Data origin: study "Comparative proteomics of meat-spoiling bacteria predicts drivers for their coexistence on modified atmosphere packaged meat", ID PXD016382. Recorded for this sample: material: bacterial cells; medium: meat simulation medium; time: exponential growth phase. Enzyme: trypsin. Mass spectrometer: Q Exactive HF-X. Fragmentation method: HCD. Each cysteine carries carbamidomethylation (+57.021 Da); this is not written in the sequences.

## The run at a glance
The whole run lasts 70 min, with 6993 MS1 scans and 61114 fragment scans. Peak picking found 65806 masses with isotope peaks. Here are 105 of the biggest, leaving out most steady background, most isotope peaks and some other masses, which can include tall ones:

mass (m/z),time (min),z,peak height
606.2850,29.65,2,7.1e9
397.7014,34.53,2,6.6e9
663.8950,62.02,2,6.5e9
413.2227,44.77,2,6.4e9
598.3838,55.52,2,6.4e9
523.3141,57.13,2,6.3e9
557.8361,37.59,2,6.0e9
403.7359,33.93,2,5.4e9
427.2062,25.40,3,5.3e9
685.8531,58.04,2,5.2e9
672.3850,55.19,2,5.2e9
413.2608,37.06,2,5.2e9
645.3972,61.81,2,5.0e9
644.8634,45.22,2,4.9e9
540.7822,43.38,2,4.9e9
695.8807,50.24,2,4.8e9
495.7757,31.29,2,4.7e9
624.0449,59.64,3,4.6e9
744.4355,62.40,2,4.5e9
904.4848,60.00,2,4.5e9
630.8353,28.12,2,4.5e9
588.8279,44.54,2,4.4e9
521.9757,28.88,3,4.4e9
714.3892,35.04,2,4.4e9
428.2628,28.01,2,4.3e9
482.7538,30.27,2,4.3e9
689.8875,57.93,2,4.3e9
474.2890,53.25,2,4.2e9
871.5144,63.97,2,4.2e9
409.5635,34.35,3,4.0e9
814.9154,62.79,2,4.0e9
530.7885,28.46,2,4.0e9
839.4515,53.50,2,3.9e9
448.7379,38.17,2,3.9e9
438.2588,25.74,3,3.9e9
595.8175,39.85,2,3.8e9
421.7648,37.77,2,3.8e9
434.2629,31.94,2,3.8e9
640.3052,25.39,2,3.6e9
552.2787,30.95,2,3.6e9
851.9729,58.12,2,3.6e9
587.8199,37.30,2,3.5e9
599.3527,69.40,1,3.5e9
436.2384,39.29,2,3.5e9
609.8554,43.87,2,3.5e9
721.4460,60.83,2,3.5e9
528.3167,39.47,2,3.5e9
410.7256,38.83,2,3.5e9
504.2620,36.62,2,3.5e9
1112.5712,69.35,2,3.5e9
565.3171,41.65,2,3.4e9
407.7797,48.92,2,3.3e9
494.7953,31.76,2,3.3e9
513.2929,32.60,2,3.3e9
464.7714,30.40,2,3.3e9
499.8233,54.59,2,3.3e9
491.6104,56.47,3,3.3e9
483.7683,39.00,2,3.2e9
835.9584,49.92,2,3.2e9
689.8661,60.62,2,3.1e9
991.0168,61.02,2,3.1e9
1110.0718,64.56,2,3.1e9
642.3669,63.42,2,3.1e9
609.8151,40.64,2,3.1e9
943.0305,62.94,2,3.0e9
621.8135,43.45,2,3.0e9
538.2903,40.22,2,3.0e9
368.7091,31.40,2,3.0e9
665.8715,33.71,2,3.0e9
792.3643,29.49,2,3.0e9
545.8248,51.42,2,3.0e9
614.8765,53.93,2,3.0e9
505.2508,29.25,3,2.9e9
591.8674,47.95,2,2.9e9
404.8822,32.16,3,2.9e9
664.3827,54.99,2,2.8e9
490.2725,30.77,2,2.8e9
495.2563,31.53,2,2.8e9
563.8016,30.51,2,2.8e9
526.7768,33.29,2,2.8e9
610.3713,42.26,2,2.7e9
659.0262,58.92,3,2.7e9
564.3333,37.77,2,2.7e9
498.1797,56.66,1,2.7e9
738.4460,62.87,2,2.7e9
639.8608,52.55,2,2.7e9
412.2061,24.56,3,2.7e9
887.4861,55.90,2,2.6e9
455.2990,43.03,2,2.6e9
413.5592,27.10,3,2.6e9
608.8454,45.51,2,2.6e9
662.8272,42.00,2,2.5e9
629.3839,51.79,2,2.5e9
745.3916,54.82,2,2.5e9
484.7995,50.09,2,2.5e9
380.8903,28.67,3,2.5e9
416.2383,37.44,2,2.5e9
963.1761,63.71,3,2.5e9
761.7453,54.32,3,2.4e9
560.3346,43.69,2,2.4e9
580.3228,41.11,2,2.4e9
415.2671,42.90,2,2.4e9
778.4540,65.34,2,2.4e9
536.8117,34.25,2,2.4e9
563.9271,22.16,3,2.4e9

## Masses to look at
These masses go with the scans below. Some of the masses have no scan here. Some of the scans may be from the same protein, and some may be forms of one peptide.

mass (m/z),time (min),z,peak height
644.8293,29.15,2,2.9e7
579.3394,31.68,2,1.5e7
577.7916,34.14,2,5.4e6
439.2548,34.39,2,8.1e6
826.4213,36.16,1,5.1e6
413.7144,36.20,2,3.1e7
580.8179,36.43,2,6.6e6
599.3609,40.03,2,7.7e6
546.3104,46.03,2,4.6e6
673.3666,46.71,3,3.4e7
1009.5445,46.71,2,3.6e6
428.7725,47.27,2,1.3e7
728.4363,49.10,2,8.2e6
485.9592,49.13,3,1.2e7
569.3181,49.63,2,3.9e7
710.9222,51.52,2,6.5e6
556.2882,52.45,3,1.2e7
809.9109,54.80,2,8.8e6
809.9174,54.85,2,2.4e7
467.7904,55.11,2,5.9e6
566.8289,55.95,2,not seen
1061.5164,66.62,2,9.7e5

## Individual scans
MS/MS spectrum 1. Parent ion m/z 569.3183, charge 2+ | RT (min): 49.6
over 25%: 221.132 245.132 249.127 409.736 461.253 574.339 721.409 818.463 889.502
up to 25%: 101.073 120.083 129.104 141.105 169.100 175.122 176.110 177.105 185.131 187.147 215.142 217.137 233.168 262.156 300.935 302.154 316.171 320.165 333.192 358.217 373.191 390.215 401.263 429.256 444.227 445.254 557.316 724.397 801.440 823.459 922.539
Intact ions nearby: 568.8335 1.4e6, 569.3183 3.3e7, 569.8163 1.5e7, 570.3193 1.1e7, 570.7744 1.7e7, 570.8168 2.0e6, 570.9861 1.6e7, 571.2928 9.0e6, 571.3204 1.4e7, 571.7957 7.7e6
Ion assignments: y1+ at 175.12, y2+ at 262.16, y3+ at 333.19, y4+ at 390.22, y5+ at 461.25, y6+ at 574.34, y7+ at 721.41, y8+ at 818.46, y8++ at 409.74, y9+ at 889.50, y9++ at 445.25, b2+ at 249.13, b3+ at 320.17, y4-NH3+ at 373.19, y5-NH3+ at 444.23, y6-NH3+ at 557.32, y8-NH3+ at 801.44, b3-H2O+ at 302.15, a2+ at 221.13, int(AP-CO) at 141.11, int(AP) at 169.10, int(IA) at 185.13, int(PF-CO) at 217.14, int(PF) at 245.13, int(FAP) at 316.17, int(PFI) at 358.22, int(APFI) at 429.26, imm(F) at 120.08
Peptide: TFAPFIAGASR
Conf.: 0.90
Protein: Cytochrome O ubiquinol oxidase (CKN69_05315, A0A2R8A2B0)

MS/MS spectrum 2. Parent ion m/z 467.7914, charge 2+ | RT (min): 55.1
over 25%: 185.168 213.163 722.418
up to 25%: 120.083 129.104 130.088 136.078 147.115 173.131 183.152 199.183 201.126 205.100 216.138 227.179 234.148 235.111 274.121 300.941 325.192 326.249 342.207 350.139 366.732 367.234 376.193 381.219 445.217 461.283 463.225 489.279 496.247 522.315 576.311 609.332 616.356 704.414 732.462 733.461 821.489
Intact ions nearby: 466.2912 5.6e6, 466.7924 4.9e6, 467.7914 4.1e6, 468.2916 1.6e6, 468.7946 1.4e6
Ion assignments: y1+ at 147.12, y2+ at 234.15, y3+ at 381.22, y4+ at 496.25, y5+ at 609.33, y6+ at 722.42, y7+ at 821.49, b2+ at 213.16, b3+ at 326.25, y1-H2O+ at 129.10, y1-NH3+ at 130.09, y2-H2O+ at 216.14, y6-H2O+ at 704.41, a2+ at 185.17, int(LL-CO) at 199.18, int(LL) at 227.18, int(FS) at 235.11, int(LLD) at 342.21, int(DFS) at 350.14, int(LDF) at 376.19, int(LDFS) at 463.23, int(LLDF) at 489.28, imm(F) at 120.08
Peptide: LVLLDFSK
Conf.: 0.99
Protein: Aromatic acid exporter family protein (MX635_03485, A0AAW8RAS9)

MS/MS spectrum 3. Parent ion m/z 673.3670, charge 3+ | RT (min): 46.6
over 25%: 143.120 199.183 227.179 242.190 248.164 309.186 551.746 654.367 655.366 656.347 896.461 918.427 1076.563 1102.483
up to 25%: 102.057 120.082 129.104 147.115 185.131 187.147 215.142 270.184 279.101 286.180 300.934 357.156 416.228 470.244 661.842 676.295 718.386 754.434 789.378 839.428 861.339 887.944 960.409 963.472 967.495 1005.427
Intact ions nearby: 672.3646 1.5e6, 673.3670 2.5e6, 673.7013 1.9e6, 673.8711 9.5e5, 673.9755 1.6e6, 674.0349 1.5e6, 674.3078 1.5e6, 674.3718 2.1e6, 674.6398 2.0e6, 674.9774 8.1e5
Ion assignments: y1+ at 147.12, y2+ at 248.16, y8+ at 967.50, y11++ at 661.84, y12++ at 718.39, y15++ at 896.46, b2+ at 227.18, y1-H2O+ at 129.10, y15-NH3++ at 887.94, a2+ at 199.18, int(NNQ) at 357.16, int(LNNQ) at 470.24, imm(F) at 120.08
Peptide: LLNNQINQLKDDDFVTK
Conf.: 0.90
Protein: Cell-division initiation protein (CKN69_09265, A0A2R8A3W0)

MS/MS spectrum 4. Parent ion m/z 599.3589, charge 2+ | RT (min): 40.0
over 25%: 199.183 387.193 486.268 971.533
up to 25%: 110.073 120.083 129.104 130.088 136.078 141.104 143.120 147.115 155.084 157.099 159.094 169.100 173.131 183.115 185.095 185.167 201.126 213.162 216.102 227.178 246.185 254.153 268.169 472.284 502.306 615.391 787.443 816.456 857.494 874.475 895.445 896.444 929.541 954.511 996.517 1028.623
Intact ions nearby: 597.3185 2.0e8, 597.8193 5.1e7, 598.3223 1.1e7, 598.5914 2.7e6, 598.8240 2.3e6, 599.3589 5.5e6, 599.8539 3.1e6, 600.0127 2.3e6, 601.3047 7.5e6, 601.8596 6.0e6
Compared with scan 3, the neutral mass is about 820.38 Da lighter. Shared peaks include that scan's b2+ and y1+. Moved by the same mass, divided by the ion's charge: that scan's y15++ to 486.27 (y8++ here).
Ion assignments: y1+ at 147.12, y4+ at 502.31, y5+ at 615.39, y7+ at 857.49, y8+ at 971.53, y8++ at 486.27, b2+ at 227.18, y1-H2O+ at 129.10, y1-NH3+ at 130.09, y8-NH3+ at 954.51, a2+ at 199.18
Peptide: LLNNQINQLK
Conf.: 0.99
Protein: Cell-division initiation protein (CKN69_09265, A0A2R8A3W0)

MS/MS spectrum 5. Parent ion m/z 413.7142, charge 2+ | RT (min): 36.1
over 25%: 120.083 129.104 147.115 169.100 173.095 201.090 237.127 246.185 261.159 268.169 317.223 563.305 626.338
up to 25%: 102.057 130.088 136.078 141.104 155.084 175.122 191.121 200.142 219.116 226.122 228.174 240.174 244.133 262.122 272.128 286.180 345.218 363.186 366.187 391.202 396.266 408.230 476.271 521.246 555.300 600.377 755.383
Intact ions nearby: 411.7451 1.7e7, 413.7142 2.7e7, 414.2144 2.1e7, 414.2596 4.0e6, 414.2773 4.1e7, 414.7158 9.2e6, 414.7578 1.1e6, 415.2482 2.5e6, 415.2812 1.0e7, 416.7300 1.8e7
Ion assignments: y1+ at 147.12, y2+ at 261.16, y3+ at 408.23, y4+ at 555.30, y5+ at 626.34, y6+ at 755.38, b2+ at 201.09, b3+ at 272.13, y1-H2O+ at 129.10, y1-NH3+ at 130.09, y3-NH3+ at 391.20, a2+ at 173.10, a3+ at 244.13, int(AFF) at 366.19, imm(E) at 102.06, imm(F) at 120.08
Peptide: AEAFFNK
Conf.: 0.99
Protein: Cytochrome O ubiquinol oxidase (CKN69_05315, A0A2R8A2B0)

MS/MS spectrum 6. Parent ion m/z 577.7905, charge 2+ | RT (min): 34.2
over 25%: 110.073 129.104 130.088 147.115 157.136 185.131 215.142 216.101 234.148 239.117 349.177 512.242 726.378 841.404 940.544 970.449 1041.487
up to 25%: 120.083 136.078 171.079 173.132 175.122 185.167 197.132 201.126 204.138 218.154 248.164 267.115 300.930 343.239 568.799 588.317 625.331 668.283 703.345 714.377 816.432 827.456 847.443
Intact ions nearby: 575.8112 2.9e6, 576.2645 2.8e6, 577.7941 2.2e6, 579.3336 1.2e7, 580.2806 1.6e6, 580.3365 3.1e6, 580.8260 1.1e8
Ion assignments: y1+ at 147.12, y2+ at 234.15, y3+ at 349.18, y4+ at 512.24, y5+ at 625.33, y6+ at 726.38, y7+ at 841.40, y8+ at 970.45, y9+ at 1041.49, b2+ at 185.13, y1-H2O+ at 129.10, y1-NH3+ at 130.09, a2+ at 157.14, int(TI-H2O) at 197.13, int(TI) at 215.14, imm(Y) at 136.08
Peptide: IAEDTIYDSK
Conf.: 0.99
Protein: Lipoprotein (MX635_11955, A0AAW8RBF5)

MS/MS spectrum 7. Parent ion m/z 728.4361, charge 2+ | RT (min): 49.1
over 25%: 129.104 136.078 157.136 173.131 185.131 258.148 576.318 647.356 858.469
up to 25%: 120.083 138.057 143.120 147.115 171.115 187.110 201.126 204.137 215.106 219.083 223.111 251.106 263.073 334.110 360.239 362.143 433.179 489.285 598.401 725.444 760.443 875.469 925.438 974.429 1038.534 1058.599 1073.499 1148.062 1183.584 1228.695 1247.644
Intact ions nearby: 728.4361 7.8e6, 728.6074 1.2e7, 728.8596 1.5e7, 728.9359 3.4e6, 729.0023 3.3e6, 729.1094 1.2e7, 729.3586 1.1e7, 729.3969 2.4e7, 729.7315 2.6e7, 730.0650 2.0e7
Ion assignments: y1+ at 147.12, y2+ at 204.14, y8+ at 858.47, y12+ at 1228.70, b6+ at 598.40, y1-H2O+ at 129.10, y2-NH3+ at 187.11
Peptide: KVGLSIPEDSLLGK
Conf.: 0.90
Protein: Cytochrome O ubiquinol oxidase (CKN69_05315, A0A2R8A2B0)
Apparently also in the isolation window: IAM[+15.9949]DVASSEFYDKETGLYDLASEGRK/4 at m/z 728.61, with b2+ at 185.13, y3+ at 360.24, y4+ at 489.29, y5+ at 576.32, y6+ at 647.36, y7+ at 760.44, y8+ at 875.47, y9+ at 1038.53

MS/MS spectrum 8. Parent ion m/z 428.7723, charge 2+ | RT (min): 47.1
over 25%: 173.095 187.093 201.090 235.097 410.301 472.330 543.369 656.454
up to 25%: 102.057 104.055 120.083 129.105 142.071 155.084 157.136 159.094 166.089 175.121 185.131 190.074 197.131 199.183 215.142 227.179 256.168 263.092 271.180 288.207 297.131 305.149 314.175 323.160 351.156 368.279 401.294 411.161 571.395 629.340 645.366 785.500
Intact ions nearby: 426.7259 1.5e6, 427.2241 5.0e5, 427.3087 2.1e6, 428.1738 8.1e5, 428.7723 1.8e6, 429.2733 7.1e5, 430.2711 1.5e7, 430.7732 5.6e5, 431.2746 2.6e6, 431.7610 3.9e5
Ion assignments: y1+ at 175.12, y2+ at 288.21, y3+ at 401.29, y4+ at 472.33, y5+ at 543.37, y6+ at 656.45, y7+ at 785.50, b2+ at 201.09, b3+ at 314.18, y2-NH3+ at 271.18, a2+ at 173.10, int(LA-CO) at 157.14, int(LA) at 185.13, int(LI-CO) at 199.18, int(LI) at 227.18, int(LAA) at 256.17, imm(E) at 102.06
Peptide: AELAALIR
Conf.: 0.99
Protein: Probable cell division protein WhiA (whiA, A0A2R7ZY59)

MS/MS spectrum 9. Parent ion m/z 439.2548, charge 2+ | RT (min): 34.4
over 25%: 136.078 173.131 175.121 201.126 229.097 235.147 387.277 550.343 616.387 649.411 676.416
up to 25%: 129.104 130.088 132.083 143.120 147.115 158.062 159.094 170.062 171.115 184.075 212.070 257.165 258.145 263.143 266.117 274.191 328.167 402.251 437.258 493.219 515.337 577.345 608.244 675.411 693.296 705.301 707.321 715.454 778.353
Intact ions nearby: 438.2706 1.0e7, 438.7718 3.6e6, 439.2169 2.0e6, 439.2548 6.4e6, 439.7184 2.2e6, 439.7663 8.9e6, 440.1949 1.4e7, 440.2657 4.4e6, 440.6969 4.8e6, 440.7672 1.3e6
Ion assignments: y1+ at 175.12, y2+ at 274.19, y3+ at 387.28, y4+ at 550.34, y5+ at 649.41, b2+ at 229.10, b3+ at 328.17, y2-NH3+ at 257.17, b2-NH3+ at 212.07, imm(Y) at 136.08
Peptide: NNVYIVR
Conf.: 0.99
Protein: Probable cell division protein WhiA (whiA, A0A2R7ZY59)
Apparently also in the isolation window: YVTIVQR/2 at m/z 439.77, with b2+ at 263.14, y3+ at 402.25, y4+ at 515.34, y5+ at 616.39, y6+ at 715.45

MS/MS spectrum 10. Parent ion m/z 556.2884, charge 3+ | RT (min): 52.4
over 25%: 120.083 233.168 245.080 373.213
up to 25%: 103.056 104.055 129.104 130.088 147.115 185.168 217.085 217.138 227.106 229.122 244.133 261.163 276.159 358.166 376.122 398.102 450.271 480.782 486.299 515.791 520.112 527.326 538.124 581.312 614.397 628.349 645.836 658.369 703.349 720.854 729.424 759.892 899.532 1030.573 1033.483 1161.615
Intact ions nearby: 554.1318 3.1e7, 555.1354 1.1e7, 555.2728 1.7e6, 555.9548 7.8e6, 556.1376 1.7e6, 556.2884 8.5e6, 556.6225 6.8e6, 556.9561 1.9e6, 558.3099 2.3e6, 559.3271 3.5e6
Ion assignments: y1+ at 147.12, y2+ at 276.16, y3+ at 373.21, y4+ at 486.30, y5+ at 614.40, y6+ at 729.42, y8+ at 899.53, y8++ at 450.27, y9+ at 1030.57, y9++ at 515.79, y10+ at 1161.62, y10++ at 581.31, y11++ at 645.84, y12++ at 703.35, y13++ at 759.89, b2+ at 261.16, y1-H2O+ at 129.10, y1-NH3+ at 130.09, a2+ at 233.17, int(DE-CO) at 217.09, int(PE) at 227.11, int(ID) at 229.12, int(DK) at 244.13, int(DE) at 245.08, int(IDE) at 358.17, int(DEM) at 376.12, imm(M) at 104.06, imm(F) at 120.08
Peptide: FIDEMMGLDKLPEK via the M+1 peak
Conf.: 0.99
Protein: Probable cell division protein WhiA (whiA, A0A2R7ZY59)

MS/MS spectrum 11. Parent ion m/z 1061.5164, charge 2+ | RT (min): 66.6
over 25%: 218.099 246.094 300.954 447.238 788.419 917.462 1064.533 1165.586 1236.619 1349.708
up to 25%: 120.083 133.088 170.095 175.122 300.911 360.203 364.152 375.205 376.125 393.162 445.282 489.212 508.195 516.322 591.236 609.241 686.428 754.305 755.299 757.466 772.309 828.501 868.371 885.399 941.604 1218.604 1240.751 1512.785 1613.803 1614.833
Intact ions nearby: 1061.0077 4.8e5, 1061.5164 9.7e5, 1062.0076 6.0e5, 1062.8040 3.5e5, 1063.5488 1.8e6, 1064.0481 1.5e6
Ion assignments: y1+ at 175.12, y3+ at 360.20, y4+ at 447.24, y7+ at 788.42, y8+ at 917.46, y9+ at 1064.53, y10+ at 1165.59, y11+ at 1236.62, y12+ at 1349.71, y13+ at 1512.79, b2+ at 246.09, b3+ at 393.16, b4+ at 508.20, b5+ at 609.24, b6+ at 772.31, b7+ at 885.40, y11-H2O+ at 1218.60, b5-H2O+ at 591.24, b6-H2O+ at 754.31, b7-NH3+ at 868.37, a2+ at 218.10, imm(F) at 120.08
Peptide: NMFDTYLATFEPMISANR via the M+1 peak
Conf.: 0.99
Protein: DUF72 domain-containing protein (CKN69_04605, A0A2R8A3K3)

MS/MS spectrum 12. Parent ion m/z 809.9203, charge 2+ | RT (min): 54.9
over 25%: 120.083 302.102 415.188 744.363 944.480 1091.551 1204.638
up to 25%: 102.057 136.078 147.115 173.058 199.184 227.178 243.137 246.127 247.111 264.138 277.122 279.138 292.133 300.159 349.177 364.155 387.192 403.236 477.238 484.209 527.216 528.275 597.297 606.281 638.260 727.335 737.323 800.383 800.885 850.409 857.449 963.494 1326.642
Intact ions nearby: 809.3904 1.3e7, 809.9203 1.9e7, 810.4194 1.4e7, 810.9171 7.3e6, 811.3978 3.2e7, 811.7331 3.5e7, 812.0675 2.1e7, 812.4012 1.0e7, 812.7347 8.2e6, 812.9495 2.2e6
Ion assignments: y1+ at 147.12, y4+ at 403.24, y7+ at 744.36, y8+ at 857.45, y9+ at 944.48, y10+ at 1091.55, y11+ at 1204.64, b2+ at 173.06, b3+ at 302.10, b4+ at 415.19, b5+ at 528.28, y7-NH3+ at 727.34, a4+ at 387.19, int(II-CO) at 199.18, int(II) at 227.18, int(EI) at 243.14, int(GEI) at 300.16, int(PEDNA) at 527.22, imm(E) at 102.06, imm(F) at 120.08
Peptide: DGEIIFSLPEDNAAK
Conf.: 0.90
Protein: Cell-division initiation protein (CKN69_09265, A0A2R8A3W0)

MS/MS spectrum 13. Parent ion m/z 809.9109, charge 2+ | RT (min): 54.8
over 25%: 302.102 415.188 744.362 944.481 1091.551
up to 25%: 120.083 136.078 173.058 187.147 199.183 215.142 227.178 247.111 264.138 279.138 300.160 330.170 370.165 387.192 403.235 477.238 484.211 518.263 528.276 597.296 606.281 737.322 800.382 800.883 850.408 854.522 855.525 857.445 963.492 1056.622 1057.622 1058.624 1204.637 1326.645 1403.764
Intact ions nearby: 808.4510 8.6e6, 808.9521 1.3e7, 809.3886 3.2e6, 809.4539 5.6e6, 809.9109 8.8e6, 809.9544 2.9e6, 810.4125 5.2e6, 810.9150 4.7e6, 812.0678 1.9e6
Same precursor as scan 12 and at about the same time. The peaks in common include scan 12's b4+, b5+, y4+, y7+, y8+, y9+, y10+ and y11+.
Ion assignments: y4+ at 403.24, y5+ at 518.26, y7+ at 744.36, y8+ at 857.45, y9+ at 944.48, y10+ at 1091.55, y11+ at 1204.64, b2+ at 173.06, b3+ at 302.10, b4+ at 415.19, b5+ at 528.28, a4+ at 387.19, int(II-CO) at 199.18, int(II) at 227.18, int(GEI) at 300.16, imm(F) at 120.08
Peptide: DGEIIFSLPEDNAAK
Conf.: 0.99
Protein: Cell-division initiation protein (CKN69_09265, A0A2R8A3W0)

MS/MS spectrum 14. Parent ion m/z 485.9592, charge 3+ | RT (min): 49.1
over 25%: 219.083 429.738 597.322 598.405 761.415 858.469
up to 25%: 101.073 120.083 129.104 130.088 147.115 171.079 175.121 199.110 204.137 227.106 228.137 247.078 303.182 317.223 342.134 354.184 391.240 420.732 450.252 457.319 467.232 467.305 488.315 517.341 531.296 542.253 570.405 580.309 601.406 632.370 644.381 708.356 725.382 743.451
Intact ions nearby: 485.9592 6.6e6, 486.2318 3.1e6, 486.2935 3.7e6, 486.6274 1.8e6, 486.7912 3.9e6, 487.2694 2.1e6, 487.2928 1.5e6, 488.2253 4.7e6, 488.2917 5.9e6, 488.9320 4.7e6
Same neutral mass as scan 7, in a different charge state and at about the same time. Recurring here: that scan's b6+, y1+, y2+ and y8+.
Ion assignments: y1+ at 147.12, y2+ at 204.14, y3+ at 317.22, y5+ at 517.34, y6+ at 632.37, y7+ at 761.42, y8+ at 858.47, y8++ at 429.74, b6+ at 598.41, y1-H2O+ at 129.10, y1-NH3+ at 130.09, y8-H2O++ at 420.73, b5-H2O+ at 467.31, a6+ at 570.41, int(PE-CO) at 199.11, int(PE) at 227.11, int(PED) at 342.13, int(PEDSL) at 542.25
Peptide: KVGLSIPEDSLLGK
Conf.: 0.99
Protein: Cytochrome O ubiquinol oxidase (CKN69_05315, A0A2R8A2B0)
Apparently also in the isolation window: DMQFFGAR/2 at m/z 486.23, with y1+ at 175.12, b2+ at 247.08, y3+ at 303.18, y4+ at 450.25, y5+ at 597.32, y6+ at 725.38

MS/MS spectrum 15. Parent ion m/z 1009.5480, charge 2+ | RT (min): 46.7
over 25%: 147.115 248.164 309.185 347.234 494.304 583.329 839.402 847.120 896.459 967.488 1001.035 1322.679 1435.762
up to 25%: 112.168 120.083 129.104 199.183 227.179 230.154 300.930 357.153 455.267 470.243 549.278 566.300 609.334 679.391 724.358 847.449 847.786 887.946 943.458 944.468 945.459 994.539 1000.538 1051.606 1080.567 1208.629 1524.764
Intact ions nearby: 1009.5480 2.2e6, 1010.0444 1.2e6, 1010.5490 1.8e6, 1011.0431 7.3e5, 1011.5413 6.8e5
The same neutral mass as scan 3, at another charge and at about the same time. Shared peaks include scan 3's b2+, y1+, y2+, y8+ and y15++.
Ion assignments: y1+ at 147.12, y2+ at 248.16, y3+ at 347.23, y4+ at 494.30, y5+ at 609.33, y6+ at 724.36, y8+ at 967.49, y9+ at 1080.57, y10+ at 1208.63, y11+ at 1322.68, y12+ at 1435.76, y15++ at 896.46, b2+ at 227.18, b4+ at 455.27, b5+ at 583.33, b9+ at 1051.61, y1-H2O+ at 129.10, y2-H2O+ at 230.15, y15-NH3++ at 887.95, b5-NH3+ at 566.30, b6-NH3+ at 679.39, a2+ at 199.18, parent-H2O++ at 1000.54, parent-NH3++ at 1001.04, int(LNNQ) at 470.24, imm(F) at 120.08
Peptide: LLNNQINQLKDDDFVTK
Conf.: 0.99
Protein: Cell-division initiation protein (CKN69_09265, A0A2R8A3W0)

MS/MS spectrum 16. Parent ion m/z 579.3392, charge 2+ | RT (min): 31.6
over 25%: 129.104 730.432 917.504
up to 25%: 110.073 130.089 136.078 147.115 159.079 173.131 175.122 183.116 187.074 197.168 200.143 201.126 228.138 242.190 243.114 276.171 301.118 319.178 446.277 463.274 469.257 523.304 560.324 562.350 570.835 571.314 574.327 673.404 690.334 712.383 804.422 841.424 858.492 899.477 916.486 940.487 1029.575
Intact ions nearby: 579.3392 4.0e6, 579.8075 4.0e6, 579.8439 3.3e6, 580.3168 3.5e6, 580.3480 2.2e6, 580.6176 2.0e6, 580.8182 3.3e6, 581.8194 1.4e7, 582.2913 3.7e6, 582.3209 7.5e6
Ion assignments: y1+ at 147.12, y5+ at 574.33, y6+ at 673.40, y8+ at 916.49, y9+ at 1029.58, b2+ at 242.19, y1-H2O+ at 129.10, y1-NH3+ at 130.09
Peptide: KLNEVAENLK
Conf.: 0.90
Protein: Probable cell division protein WhiA (whiA, A0A2R7ZY59)
Apparently also in the isolation window: DANQGINAVTR/2 at m/z 579.81, with y1+ at 175.12, b2+ at 187.07, y2+ at 276.17, b3+ at 301.12, y4+ at 446.28, y5+ at 560.32, y7+ at 730.43, y8+ at 858.49

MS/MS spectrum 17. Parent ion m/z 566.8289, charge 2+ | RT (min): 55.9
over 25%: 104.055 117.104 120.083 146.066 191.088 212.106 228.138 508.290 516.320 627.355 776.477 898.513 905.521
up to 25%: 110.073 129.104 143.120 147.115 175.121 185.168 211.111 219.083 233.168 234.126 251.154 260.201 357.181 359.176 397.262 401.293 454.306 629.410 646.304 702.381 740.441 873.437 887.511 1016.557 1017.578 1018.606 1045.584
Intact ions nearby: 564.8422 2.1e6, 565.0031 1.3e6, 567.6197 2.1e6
Ion assignments: none made
Peptide: not identified

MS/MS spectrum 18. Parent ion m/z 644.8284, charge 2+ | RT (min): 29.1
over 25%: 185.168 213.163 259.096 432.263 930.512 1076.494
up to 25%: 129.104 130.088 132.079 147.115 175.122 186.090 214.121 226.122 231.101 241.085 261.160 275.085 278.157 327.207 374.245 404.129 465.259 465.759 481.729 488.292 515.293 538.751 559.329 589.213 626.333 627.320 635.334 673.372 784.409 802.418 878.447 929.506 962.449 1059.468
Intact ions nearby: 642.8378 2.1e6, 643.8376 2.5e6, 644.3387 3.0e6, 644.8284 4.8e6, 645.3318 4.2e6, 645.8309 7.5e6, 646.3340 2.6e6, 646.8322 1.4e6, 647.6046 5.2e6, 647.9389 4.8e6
Ion assignments: y1+ at 147.12, y2+ at 261.16, y3+ at 374.25, y4+ at 488.29, y5+ at 559.33, y6+ at 673.37, y7+ at 802.42, y8+ at 962.45, y8++ at 481.73, y9+ at 1076.49, y9++ at 538.75, b2+ at 213.16, b3+ at 327.21, y1-H2O+ at 129.10, y1-NH3+ at 130.09, y7-H2O+ at 784.41, y9-NH3+ at 1059.47, a2+ at 185.17, int(NA) at 186.09, int(VN) at 214.12, int(NC) at 275.09, int(NCE) at 404.13
Peptide: LVNCENANLNK
Conf.: 0.99
Protein: Probable cell division protein WhiA (whiA, A0A2R7ZY59)

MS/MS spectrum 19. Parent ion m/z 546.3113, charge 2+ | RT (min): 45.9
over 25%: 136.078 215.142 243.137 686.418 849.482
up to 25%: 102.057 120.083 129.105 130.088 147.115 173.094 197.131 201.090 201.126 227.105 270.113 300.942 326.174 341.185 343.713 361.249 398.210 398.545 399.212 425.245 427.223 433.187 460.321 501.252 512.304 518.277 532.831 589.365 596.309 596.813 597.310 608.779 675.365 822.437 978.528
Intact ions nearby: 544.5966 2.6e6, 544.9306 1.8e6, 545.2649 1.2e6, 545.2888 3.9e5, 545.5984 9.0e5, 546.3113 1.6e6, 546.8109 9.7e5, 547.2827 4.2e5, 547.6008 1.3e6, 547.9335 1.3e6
Ion assignments: y1+ at 147.12, y3+ at 361.25, y4+ at 460.32, y5+ at 589.37, y6+ at 686.42, y6++ at 343.71, y7+ at 849.48, y7++ at 425.25, y8+ at 978.53, b2+ at 243.14, y1-H2O+ at 129.11, y1-NH3+ at 130.09, a2+ at 215.14, int(VT) at 201.13, int(PE) at 227.11, int(PEV) at 326.17, int(PEVT) at 427.22, imm(E) at 102.06, imm(Y) at 136.08
Peptide: LEYPEVTLK
Conf.: 0.99
Protein: Probable cell division protein WhiA (whiA, A0A2R7ZY59)

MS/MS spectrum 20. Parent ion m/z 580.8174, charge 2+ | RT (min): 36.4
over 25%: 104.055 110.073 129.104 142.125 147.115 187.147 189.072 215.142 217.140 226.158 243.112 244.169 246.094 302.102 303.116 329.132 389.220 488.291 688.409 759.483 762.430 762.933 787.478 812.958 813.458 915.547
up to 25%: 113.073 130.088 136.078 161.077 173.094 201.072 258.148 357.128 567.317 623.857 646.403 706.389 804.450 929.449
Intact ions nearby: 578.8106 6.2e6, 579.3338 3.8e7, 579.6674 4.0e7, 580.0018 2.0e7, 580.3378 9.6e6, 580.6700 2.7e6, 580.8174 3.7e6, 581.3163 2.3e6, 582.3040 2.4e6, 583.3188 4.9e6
Ion assignments: y1+ at 147.12, y3+ at 389.22, y4+ at 488.29, y6+ at 688.41, y7+ at 787.48, y9+ at 915.55, b2+ at 246.09, b3+ at 303.12, y1-H2O+ at 129.10, y1-NH3+ at 130.09, y2-NH3+ at 258.15, b4-NH3+ at 357.13, int(NGA) at 243.11, imm(M) at 104.06
Peptide: MNGAVSLVNQK
Conf.: 0.99
Protein: Probable cell division protein WhiA (whiA, A0A2R7ZY59)

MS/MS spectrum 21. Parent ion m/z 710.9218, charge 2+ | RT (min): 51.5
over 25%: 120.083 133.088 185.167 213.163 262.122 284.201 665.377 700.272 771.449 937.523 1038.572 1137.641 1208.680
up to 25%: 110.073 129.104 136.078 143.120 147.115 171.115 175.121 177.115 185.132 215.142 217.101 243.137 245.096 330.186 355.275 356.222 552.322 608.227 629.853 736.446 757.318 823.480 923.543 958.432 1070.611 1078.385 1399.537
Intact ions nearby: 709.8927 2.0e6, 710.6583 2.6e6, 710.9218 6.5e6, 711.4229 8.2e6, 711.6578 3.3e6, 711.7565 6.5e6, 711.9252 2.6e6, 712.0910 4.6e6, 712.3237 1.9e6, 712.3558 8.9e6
Ion assignments: y1+ at 175.12, y4+ at 552.32, y6+ at 736.45, y7+ at 823.48, y8+ at 937.52, y9+ at 1038.57, y10+ at 1137.64, y11+ at 1208.68, b2+ at 213.16, b3+ at 284.20, a2+ at 185.17, int(AV-CO) at 143.12, int(AV) at 171.12, int(LA) at 185.13, int(LT) at 215.14, imm(Y) at 136.08
Peptide: VLAVTNSALTLYR
Conf.: 0.99
Protein: DUF72 domain-containing protein (CKN69_04605, A0A2R8A3K3)

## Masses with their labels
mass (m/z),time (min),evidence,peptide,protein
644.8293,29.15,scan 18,LVNCENANLNK,whiA
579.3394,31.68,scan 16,KLNEVAENLK,whiA
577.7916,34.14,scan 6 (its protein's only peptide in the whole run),IAEDTIYDSK,Lipoprotein (A0AAW8RBF5) (rests on one peptide)
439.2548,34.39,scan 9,NNVYIVR,whiA
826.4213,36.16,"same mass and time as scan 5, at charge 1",AEAFFNK,Cytochrome O ubiquinol oxidase (A0A2R8A2B0)
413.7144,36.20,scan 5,AEAFFNK,Cytochrome O ubiquinol oxidase (A0A2R8A2B0)
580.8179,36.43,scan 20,MNGAVSLVNQK,whiA
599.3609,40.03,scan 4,LLNNQINQLK,Cell-division initiation protein (A0A2R8A3W0)
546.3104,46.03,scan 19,LEYPEVTLK,whiA
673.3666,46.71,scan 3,LLNNQINQLKDDDFVTK,Cell-division initiation protein (A0A2R8A3W0)
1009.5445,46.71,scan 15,LLNNQINQLKDDDFVTK,Cell-division initiation protein (A0A2R8A3W0)
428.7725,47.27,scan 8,AELAALIR,whiA
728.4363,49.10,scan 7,KVGLSIPEDSLLGK,Cytochrome O ubiquinol oxidase (A0A2R8A2B0)
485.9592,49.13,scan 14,KVGLSIPEDSLLGK,Cytochrome O ubiquinol oxidase (A0A2R8A2B0)
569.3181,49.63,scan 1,TFAPFIAGASR,Cytochrome O ubiquinol oxidase (A0A2R8A2B0)
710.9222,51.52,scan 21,VLAVTNSALTLYR,DUF72 domain-containing protein (A0A2R8A3K3)
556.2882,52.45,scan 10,FIDEMMGLDKLPEK via the M+1 peak,whiA
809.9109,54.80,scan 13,DGEIIFSLPEDNAAK,Cell-division initiation protein (A0A2R8A3W0)
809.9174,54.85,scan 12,DGEIIFSLPEDNAAK,Cell-division initiation protein (A0A2R8A3W0)
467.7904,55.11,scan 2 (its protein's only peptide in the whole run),LVLLDFSK,Aromatic acid exporter family protein (A0AAW8RAS9) (rests on one peptide)
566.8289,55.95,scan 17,unknown,-
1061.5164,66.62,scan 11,NMFDTYLATFEPMISANR via the M+1 peak,DUF72 domain-containing protein (A0A2R8A3K3)

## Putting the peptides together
- Scans 1, 5, 7 and 14: 3 peptides of Cytochrome O ubiquinol oxidase (CKN69_05315, A0A2R8A2B0). These scans cover residues 95-108, 118-124 and 141-151 of its 217 residues.
- Scans 3, 4, 12, 13 and 15: 3 peptides of Cell-division initiation protein (CKN69_09265, A0A2R8A3W0). These scans cover residues 88-104 and 115-129 of its 160 residues.
- Scans 8, 9, 10, 16, 18, 19 and 20: 7 peptides of Probable cell division protein WhiA (whiA, A0A2R7ZY59). These scans cover residues 23-41, 82-88, 222-232, 246-259, 268-276 and 298-307 of its 315 residues.
- Scans 11 and 21: 2 peptides of DUF72 domain-containing protein (CKN69_04605, A0A2R8A3K3). These scans cover residues 84-101 and 180-192 of its 280 residues.